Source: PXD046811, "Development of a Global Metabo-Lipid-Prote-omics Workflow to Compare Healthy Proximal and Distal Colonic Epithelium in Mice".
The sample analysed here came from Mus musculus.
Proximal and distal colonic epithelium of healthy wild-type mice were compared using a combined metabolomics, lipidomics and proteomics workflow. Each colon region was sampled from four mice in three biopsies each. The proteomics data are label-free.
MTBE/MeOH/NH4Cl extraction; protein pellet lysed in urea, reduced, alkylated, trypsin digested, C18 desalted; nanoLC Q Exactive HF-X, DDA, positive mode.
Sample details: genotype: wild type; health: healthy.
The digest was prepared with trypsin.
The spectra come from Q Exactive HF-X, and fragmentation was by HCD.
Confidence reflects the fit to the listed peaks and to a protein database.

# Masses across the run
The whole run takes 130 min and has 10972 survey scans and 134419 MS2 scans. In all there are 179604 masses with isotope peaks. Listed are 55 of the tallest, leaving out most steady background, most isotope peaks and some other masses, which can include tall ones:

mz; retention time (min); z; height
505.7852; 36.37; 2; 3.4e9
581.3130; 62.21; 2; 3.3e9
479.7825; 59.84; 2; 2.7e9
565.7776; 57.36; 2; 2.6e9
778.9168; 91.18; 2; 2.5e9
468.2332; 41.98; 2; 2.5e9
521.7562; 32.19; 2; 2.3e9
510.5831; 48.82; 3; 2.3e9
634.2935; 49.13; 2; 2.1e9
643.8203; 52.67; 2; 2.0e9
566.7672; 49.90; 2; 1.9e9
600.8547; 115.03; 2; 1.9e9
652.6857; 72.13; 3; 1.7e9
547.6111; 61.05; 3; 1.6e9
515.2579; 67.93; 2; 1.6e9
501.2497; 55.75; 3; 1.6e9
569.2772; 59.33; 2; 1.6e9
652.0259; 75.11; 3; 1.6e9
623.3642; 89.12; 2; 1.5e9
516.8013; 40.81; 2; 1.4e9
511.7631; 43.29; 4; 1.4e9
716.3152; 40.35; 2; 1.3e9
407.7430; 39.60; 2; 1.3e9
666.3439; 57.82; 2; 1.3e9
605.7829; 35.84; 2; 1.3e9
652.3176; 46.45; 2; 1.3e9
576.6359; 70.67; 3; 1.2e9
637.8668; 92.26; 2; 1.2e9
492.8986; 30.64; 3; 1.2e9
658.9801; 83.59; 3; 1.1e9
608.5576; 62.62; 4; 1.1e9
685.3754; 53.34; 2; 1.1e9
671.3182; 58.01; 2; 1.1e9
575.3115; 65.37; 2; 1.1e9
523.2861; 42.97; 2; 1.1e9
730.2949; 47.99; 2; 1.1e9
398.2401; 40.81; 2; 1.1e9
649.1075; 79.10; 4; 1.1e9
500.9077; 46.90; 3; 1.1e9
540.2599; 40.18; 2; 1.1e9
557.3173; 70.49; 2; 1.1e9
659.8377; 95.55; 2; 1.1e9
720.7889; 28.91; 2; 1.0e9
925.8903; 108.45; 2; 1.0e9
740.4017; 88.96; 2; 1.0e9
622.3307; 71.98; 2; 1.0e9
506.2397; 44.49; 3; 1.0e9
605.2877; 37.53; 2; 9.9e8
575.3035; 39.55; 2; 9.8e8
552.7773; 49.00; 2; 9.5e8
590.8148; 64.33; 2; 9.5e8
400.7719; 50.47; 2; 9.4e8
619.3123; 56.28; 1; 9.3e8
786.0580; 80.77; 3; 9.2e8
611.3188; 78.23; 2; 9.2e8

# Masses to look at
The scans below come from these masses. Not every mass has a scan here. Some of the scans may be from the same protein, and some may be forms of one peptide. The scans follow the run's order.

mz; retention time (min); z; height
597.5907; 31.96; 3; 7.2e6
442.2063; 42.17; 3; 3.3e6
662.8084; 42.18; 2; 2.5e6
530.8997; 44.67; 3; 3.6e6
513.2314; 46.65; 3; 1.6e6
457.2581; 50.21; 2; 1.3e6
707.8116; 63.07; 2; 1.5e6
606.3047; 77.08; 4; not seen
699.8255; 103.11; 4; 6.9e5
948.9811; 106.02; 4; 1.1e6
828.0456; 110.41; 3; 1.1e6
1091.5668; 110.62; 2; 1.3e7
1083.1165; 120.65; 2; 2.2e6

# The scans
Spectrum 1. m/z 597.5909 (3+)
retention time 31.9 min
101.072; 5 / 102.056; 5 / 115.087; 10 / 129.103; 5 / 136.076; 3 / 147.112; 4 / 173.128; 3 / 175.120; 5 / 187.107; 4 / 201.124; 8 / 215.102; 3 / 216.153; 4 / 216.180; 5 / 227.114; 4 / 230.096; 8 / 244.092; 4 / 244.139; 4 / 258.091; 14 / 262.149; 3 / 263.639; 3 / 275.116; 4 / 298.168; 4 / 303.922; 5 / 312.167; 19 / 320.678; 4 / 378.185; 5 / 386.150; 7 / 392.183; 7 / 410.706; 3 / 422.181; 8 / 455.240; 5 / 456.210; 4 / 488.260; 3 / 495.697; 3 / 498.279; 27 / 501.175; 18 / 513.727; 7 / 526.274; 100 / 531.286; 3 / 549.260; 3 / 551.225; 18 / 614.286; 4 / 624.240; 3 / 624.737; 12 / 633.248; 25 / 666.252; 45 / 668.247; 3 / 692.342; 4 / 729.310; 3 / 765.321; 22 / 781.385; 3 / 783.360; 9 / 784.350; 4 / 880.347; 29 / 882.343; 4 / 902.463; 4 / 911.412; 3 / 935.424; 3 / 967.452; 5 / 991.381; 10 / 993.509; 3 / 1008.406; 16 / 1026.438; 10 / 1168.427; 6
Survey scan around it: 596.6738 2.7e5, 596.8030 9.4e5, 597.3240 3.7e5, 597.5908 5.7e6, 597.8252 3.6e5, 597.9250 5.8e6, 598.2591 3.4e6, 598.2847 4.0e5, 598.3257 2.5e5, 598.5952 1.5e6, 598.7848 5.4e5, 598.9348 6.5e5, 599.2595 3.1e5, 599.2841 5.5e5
Putative peptide: SRGPGAPC(+57.02)QDVDEC(+57.02)SR (very strong)
What each peak is: imm. Q at 101.072, imm. E at 102.056, y1+ at 175.120, internal-DV-CO at 187.107, internal-DV at 215.102, b2-NH3+ at 227.114, internal-PC(+57.02)-CO at 230.096, internal-QD at 244.092, b2+ at 244.139, internal-PC(+57.02) at 258.091, y2+ at 262.149, b6++ at 263.639, b7++ at 312.167, internal-PC(+57.02)Q at 386.150, b8++ at 392.183, y3+ at 422.181, b5+ at 455.240, b9++ at 456.210, y8-H2O++ at 495.697, a6+ at 498.279, internal-PC(+57.02)QD at 501.175, b10++ at 513.727, b6+ at 526.274, y4+ at 551.225, y10-H2O++ at 624.240, y10-NH3++ at 624.737, y10++ at 633.248, y5+ at 666.252, y6+ at 765.321, b8+ at 783.360, y7+ at 880.347, b9+ at 911.412, y8-NH3+ at 991.381, y8+ at 1008.406, b10+ at 1026.438, y9+ at 1168.427

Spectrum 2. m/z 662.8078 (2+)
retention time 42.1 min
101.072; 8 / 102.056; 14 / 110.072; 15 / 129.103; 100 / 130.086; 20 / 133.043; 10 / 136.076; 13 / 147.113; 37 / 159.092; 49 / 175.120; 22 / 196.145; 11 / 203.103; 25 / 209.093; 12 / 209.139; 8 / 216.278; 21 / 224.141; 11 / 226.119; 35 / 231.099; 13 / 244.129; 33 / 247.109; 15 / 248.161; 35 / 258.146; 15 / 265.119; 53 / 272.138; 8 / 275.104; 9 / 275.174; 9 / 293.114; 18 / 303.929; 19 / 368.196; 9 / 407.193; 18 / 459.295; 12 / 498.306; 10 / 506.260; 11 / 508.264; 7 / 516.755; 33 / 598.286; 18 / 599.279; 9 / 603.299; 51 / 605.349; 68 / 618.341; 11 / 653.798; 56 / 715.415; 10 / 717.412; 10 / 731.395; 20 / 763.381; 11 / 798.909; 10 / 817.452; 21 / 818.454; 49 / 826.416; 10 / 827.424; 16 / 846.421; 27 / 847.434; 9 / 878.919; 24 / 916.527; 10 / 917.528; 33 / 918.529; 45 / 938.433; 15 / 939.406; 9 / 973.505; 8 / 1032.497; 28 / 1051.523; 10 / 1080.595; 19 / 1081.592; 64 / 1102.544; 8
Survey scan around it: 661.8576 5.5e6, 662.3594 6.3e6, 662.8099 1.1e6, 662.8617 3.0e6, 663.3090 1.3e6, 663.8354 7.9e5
Putative peptide: EYWDKPEETK (very strong)
What each peak is: a1+ at 102.056, y1-H2O+ at 129.103, y1-NH3+ at 130.086, imm. Y at 136.076, y1+ at 147.113, imm. W at 159.092, y2+ at 248.161, a2+ at 265.119, b2-H2O+ at 275.104, b2+ at 293.114, y8++ at 516.755, y9++ at 598.286, y5+ at 603.299, p-H2O++ at 653.798, y6+ at 731.395, y7+ at 846.421, y8+ at 1032.497
Further peaks fit a co-eluting peptide: DKYVTVQNTVR, charge 2, m/z 661.86; its peaks: y1+ at 175.120, b2+ at 244.129, b3+ at 407.193, b4+ at 506.260, y7+ at 817.452, y8+ at 916.527

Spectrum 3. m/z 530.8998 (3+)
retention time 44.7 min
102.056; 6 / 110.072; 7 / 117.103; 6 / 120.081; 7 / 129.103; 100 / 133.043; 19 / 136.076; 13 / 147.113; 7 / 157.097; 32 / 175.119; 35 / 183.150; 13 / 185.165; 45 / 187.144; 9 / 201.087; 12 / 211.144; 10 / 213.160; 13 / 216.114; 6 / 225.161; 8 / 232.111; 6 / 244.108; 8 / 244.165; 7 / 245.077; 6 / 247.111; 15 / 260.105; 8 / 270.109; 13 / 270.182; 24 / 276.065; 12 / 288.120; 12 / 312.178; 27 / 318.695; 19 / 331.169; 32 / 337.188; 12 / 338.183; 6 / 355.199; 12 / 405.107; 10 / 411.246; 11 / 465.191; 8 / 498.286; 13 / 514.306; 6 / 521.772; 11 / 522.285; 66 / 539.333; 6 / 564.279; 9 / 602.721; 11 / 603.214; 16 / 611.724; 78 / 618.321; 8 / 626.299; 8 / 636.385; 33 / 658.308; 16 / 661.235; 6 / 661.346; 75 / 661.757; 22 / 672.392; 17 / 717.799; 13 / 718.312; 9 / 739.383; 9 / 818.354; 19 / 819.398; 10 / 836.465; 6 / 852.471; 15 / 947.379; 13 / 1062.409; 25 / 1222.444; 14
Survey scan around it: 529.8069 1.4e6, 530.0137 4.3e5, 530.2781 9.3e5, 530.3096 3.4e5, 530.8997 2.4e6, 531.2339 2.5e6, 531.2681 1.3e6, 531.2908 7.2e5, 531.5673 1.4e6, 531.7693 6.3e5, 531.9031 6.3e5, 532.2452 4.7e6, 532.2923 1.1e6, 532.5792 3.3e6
Putative peptide: GVLVC(+57.02)DEC(+57.02)C(+57.02)SVHR (very strong)
What each peak is: imm. E at 102.056, imm. H at 110.072, a2+ at 129.103, imm. C(cam) at 133.043, b2+ at 157.097, y1+ at 175.119, internal-VL-CO at 185.165, internal-VL at 213.160, internal-VC(+57.02)-CO at 232.111, internal-DE at 245.077, internal-VC(+57.02) at 260.105, b3+ at 270.182, internal-C(+57.02)D at 276.065, y2+ at 312.178, internal-C(+57.02)DE at 405.107, y3+ at 411.246, y7-H2O++ at 465.191, y9-H2O++ at 602.721, y9-NH3++ at 603.214, y9++ at 611.724, b6-H2O+ at 626.299, y5+ at 658.308, y11++ at 717.799, y7+ at 947.379, y8+ at 1062.409, y9+ at 1222.444

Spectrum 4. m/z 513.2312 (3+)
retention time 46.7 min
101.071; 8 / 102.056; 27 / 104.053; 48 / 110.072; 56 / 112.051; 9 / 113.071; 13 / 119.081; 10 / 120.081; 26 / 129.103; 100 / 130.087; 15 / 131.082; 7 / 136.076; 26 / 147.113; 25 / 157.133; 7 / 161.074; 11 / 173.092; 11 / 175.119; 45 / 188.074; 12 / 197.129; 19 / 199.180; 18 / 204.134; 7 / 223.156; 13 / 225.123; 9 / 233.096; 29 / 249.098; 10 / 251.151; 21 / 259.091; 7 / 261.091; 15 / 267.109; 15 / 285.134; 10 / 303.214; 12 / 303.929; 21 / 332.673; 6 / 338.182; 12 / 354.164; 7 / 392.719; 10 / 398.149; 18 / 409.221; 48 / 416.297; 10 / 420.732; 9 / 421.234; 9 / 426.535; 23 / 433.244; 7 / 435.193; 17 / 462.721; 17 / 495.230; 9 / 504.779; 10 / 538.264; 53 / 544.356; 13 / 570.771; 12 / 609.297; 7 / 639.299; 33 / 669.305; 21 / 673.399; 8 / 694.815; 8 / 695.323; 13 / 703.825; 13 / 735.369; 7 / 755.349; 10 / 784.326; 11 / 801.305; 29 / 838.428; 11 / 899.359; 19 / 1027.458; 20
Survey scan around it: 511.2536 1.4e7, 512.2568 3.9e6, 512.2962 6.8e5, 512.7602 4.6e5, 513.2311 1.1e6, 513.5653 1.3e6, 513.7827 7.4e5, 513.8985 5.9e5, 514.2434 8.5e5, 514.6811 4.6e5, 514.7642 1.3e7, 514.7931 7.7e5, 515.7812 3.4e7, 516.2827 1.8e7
Putative peptide: MEHLKDDMEAYR (very strong)
What each peak is: imm. E at 102.056, imm. M at 104.053, imm. H at 110.072, imm. Y at 136.076, y1+ at 175.119, internal-HL-CO at 223.156, a2+ at 233.096, internal-EH-H2O at 249.098, internal-HL at 251.151, b2+ at 261.091, internal-EH at 267.109, y2+ at 338.182, b3+ at 398.149, y3+ at 409.221, y10+++ at 426.535, b7++ at 435.193, y4+ at 538.264, y9++ at 570.771, y10++ at 639.299, y5+ at 669.305, y11-H2O++ at 694.815, y11++ at 703.825, y6+ at 784.326, y7+ at 899.359, y8+ at 1027.458

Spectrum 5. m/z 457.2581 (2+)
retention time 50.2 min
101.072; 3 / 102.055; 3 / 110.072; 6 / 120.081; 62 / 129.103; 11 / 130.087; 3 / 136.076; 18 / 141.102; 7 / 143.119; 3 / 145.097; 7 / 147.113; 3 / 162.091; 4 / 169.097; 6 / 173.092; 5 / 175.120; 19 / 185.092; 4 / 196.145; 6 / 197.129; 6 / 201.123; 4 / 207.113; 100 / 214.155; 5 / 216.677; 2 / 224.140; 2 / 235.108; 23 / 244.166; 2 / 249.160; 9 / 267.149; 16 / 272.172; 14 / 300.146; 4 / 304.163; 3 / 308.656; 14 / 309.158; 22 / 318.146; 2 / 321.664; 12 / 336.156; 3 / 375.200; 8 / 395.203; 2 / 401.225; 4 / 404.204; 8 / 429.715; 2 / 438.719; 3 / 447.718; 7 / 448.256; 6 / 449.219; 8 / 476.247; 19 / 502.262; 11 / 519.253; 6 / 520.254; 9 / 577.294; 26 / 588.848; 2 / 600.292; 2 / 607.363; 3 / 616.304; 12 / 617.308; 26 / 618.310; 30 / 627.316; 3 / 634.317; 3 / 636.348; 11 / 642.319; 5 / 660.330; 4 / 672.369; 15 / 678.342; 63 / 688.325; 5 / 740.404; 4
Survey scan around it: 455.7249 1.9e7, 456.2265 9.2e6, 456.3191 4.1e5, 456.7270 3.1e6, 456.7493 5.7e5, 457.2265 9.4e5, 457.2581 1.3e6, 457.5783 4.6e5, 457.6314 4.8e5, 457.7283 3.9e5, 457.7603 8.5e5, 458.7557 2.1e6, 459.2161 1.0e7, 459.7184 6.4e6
Putative peptide: QLGLTEPR (strong)
What each peak is: a1+ at 101.072, imm. E at 102.055, y1+ at 175.120, a2+ at 214.155, b2-H2O+ at 224.140, y2+ at 272.172, p-H2O++ at 448.256, y4+ at 502.262, y6+ at 672.369

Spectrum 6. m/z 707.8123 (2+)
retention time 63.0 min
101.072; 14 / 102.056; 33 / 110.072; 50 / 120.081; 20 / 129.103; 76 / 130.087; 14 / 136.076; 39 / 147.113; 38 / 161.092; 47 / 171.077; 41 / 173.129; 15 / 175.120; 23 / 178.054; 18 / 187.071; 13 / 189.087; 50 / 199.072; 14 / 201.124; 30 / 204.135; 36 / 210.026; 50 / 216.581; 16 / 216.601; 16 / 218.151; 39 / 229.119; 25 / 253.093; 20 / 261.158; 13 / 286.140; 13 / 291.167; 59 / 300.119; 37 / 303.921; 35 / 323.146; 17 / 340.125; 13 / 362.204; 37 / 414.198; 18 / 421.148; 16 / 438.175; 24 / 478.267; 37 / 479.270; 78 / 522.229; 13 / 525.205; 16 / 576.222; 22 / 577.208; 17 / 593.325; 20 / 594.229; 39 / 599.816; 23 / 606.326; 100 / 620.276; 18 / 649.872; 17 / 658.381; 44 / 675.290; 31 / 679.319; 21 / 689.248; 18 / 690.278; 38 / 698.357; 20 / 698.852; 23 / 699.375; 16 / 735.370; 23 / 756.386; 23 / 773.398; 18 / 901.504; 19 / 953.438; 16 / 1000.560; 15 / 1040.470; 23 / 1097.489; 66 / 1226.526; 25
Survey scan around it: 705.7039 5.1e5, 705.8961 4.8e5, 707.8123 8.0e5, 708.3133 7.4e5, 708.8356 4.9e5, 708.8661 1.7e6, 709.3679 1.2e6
Putative peptide: no peptide assigned

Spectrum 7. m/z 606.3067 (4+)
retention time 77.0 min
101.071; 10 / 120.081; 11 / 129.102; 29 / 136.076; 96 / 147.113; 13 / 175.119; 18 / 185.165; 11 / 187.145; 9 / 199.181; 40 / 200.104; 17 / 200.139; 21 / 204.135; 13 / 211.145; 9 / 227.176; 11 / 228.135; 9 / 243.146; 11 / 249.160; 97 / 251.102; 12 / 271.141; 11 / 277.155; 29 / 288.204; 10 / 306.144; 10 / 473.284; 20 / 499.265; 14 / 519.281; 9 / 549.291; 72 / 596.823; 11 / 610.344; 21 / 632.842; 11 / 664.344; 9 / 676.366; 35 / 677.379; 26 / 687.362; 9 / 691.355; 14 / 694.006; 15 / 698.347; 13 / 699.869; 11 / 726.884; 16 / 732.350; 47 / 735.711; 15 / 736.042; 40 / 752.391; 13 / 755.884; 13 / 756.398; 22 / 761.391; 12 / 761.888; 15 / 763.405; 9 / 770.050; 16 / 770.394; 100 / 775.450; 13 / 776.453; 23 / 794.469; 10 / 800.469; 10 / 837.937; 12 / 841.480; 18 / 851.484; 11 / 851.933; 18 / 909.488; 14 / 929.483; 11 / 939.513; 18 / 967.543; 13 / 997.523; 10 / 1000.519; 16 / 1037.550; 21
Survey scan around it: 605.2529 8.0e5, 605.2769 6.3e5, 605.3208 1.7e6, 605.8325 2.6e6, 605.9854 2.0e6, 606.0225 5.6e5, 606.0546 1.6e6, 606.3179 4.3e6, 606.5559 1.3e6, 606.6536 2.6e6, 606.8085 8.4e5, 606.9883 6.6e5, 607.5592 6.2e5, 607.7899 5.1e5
Putative peptide: LLDYYDKHFTQPHVQDFVR picked at isotope +1 (very strong)
What each peak is: imm. Q at 101.071, imm. F at 120.081, imm. Y at 136.076, y1+ at 175.119, a2+ at 199.181, b2+ at 227.176, y8++ at 499.265, y5+ at 664.344, y11++ at 687.362, y16+++ at 694.006, y17+++ at 732.350, y12++ at 755.884, y6+ at 763.405, y18+++ at 770.050, y8+ at 997.523

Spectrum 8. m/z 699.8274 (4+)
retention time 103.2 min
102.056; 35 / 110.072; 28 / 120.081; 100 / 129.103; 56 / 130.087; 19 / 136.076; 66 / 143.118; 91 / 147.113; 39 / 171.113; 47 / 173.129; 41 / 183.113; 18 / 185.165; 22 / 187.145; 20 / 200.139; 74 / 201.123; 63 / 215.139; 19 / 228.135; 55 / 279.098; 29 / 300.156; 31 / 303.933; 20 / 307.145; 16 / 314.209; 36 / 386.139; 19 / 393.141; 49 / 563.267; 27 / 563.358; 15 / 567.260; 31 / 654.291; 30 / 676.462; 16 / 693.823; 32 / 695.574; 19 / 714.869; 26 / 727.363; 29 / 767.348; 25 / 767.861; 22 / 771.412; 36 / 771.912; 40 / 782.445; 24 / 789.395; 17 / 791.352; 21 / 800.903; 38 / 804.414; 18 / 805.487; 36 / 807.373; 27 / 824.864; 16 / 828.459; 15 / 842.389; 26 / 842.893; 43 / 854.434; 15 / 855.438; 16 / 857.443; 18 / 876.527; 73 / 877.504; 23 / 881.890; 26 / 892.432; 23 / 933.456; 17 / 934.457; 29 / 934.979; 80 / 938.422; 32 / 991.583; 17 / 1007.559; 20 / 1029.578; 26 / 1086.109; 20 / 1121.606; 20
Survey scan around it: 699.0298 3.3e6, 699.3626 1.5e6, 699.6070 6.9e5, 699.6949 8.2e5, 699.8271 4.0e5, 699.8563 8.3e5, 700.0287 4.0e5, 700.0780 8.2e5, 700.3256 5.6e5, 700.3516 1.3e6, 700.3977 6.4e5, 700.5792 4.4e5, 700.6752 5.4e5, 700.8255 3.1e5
Putative peptide: EGKDKDFTLNDFGFMIFHSPYC(+57.02)K (strong)
What each peak is: a1+ at 102.056, imm. H at 110.072, imm. F at 120.081, y1-H2O+ at 129.103, y1-NH3+ at 130.087, imm. Y at 136.076, y1+ at 147.113, y2+ at 307.145, y4+ at 567.260, y5+ at 654.291, y11++ at 693.823, p-NH3++++ at 695.574, y12++ at 767.348, y6+ at 791.352, y13++ at 824.864, y14++ at 881.890, y7+ at 938.422
Further peaks fit a co-eluting peptide: YDNMAELFAVVK, charge 2, m/z 700.36; its peaks: b2+ at 279.098, b3+ at 393.141, y5+ at 563.358, y7+ at 805.487, y9+ at 1007.559, y10+ at 1121.606

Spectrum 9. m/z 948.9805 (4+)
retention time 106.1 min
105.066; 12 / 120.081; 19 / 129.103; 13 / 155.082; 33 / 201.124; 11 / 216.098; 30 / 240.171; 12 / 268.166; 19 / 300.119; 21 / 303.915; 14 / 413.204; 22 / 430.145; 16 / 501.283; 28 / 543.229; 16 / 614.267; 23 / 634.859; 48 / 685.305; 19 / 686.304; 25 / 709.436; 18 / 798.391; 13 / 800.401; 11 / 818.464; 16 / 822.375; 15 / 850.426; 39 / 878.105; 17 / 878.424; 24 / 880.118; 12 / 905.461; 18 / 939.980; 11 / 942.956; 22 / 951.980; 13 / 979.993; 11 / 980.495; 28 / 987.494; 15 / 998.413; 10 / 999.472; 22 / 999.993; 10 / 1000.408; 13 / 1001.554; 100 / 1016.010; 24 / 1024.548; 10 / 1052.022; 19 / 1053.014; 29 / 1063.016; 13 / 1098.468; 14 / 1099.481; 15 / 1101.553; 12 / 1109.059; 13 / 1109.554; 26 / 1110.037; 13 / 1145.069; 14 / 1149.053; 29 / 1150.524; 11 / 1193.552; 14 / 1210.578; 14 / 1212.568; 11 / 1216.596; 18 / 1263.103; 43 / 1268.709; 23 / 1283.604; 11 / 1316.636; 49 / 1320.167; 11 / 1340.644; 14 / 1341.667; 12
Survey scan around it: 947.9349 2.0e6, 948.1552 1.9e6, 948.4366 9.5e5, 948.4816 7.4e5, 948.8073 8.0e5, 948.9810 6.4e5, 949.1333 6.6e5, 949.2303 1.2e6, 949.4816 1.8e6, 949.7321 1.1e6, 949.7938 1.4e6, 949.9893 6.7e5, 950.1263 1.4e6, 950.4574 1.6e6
Putative peptide: FLELSKEDELHPELESLDGDLDPGLPSTEDVILK (weak)
What each peak is: imm. F at 120.081, y1-H2O+ at 129.103, internal-PGL at 268.166, y9++ at 501.283, y12++ at 634.859, b15++ at 905.461, y18-H2O++ at 939.980, y9+ at 1001.554, b18++ at 1063.016, b20++ at 1149.053, b22++ at 1263.103, y12+ at 1268.709, b11+ at 1341.667

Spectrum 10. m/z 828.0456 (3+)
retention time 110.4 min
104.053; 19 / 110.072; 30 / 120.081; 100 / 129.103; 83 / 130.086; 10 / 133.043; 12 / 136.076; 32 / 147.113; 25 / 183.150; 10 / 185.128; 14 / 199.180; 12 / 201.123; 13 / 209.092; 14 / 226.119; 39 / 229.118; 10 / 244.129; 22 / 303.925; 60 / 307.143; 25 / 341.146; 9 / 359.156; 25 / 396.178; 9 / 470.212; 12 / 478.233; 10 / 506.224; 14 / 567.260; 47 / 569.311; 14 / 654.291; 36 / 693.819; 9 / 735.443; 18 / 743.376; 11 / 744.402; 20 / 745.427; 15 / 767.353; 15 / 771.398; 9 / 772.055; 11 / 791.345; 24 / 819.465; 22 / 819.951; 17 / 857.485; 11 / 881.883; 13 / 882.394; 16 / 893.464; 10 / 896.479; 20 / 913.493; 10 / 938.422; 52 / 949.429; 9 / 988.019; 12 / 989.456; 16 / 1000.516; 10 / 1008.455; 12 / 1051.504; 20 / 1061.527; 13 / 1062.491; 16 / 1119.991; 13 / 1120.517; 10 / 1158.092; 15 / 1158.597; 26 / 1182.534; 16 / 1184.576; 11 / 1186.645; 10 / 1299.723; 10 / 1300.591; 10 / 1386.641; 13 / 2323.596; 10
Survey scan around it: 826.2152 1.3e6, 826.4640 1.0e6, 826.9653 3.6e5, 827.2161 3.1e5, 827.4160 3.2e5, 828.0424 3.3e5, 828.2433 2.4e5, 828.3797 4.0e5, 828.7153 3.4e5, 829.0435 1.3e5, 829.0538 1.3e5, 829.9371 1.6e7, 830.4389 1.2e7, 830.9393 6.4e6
Against scan 8, the neutral mass is about 314.17 Da lighter. The peaks in common include that scan's y2+, y4+, y5+, y6+, y7+, y11++, y12++ and y14++.
Putative peptide: DKDFTLNDFGFMIFHSPYC(+57.02)K (very strong)
What each peak is: imm. M at 104.053, imm. H at 110.072, imm. F at 120.081, y1-H2O+ at 129.103, y1-NH3+ at 130.086, imm. C(cam) at 133.043, imm. Y at 136.076, y1+ at 147.113, b2-H2O+ at 226.119, b2+ at 244.129, y2+ at 307.143, b3-H2O+ at 341.146, b3+ at 359.156, y6++ at 396.178, y3+ at 470.212, a4+ at 478.233, b4+ at 506.224, y4+ at 567.260, y5+ at 654.291, y11++ at 693.819, y12++ at 767.353, y6+ at 791.345, y14++ at 881.883, y7+ at 938.422, b8+ at 949.429, y8+ at 1051.504, y17++ at 1062.491, y18++ at 1119.991, y9+ at 1182.534, b11+ at 1300.591, y11+ at 1386.641

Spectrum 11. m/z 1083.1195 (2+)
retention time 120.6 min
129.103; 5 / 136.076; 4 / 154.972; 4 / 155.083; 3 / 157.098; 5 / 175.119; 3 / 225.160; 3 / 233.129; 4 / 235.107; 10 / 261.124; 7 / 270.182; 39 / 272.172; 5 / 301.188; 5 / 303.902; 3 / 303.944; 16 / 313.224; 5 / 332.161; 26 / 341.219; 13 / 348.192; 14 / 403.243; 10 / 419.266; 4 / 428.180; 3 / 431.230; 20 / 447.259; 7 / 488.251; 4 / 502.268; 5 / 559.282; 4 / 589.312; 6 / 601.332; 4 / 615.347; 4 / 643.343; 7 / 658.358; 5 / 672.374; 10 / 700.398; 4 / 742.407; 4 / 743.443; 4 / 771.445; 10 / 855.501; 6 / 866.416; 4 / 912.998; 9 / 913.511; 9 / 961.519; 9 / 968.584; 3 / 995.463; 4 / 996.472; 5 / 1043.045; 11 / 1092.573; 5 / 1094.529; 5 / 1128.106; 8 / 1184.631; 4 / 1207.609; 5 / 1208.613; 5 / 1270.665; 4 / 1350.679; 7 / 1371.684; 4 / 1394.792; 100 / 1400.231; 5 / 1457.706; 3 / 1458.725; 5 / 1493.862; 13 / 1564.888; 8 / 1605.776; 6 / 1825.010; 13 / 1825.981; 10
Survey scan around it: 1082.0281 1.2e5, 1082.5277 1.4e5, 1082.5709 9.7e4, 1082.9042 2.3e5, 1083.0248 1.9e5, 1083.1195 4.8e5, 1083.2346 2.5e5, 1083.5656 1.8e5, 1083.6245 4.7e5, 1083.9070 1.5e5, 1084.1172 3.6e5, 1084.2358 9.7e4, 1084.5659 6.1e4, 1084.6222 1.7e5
Putative peptide: GVLAPYAVPSELLLVEEIPR (very strong)
What each peak is: a2+ at 129.103, imm. Y at 136.076, b2+ at 157.098, y1+ at 175.119, internal-PY-CO at 233.129, internal-YA at 235.107, internal-PY at 261.124, b3+ at 270.182, y2+ at 272.172, a4+ at 313.224, internal-APY at 332.161, b4+ at 341.219, internal-PYAV at 431.230, b6+ at 601.332, y5+ at 643.343, b7+ at 672.374, y6+ at 742.407, a8+ at 743.443, b8+ at 771.445, y7+ at 855.501, y16++ at 912.998, y8+ at 968.584, y12+ at 1394.792, y13+ at 1493.862, y14+ at 1564.888, y16+ at 1825.010
Further peaks fit a co-eluting peptide: SAATDIFSYLVEYNPSMVR, charge 2, m/z 1082.03; its peaks: y5+ at 589.312, y7+ at 866.416, y8+ at 995.463, y9+ at 1094.529, y10+ at 1207.609, y12+ at 1457.706

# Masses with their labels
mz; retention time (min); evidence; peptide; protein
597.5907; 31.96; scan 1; SRGPGAPC(+57.02)QDVDEC(+57.02)SR; Ltbp4
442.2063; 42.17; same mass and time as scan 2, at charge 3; EYWDKPEETK; Acsf3
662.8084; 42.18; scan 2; EYWDKPEETK; Acsf3
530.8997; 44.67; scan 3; GVLVC(+57.02)DEC(+57.02)C(+57.02)SVHR; Git1
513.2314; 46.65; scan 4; MEHLKDDMEAYR; Tbc1d2
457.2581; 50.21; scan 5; QLGLTEPR; Ephb2
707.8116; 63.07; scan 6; unlabelled; -
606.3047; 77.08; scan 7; LLDYYDKHFTQPHVQDFVR picked at isotope +1; Acsf3
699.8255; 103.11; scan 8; EGKDKDFTLNDFGFMIFHSPYC(+57.02)K; Hmgcs1
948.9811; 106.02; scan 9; FLELSKEDELHPELESLDGDLDPGLPSTEDVILK (uncertain); Git1, if the peptide is right
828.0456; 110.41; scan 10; DKDFTLNDFGFMIFHSPYC(+57.02)K; Hmgcs1
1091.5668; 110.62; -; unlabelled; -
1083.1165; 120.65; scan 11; GVLAPYAVPSELLLVEEIPR; Acsf3

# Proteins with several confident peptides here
- Scans 2, 7 and 11: 3 peptides of Malonate--CoA ligase ACSF3, mitochondrial (Acsf3, Q3URE1). These scans cover residues 300-318, 433-442 and 537-556 of its 583 residues.
- Scans 8 and 10: 2 peptides of Hydroxymethylglutaryl-CoA synthase, cytoplasmic (Hmgcs1, Q8JZK9). These scans cover residues 247-269 of its 520 residues.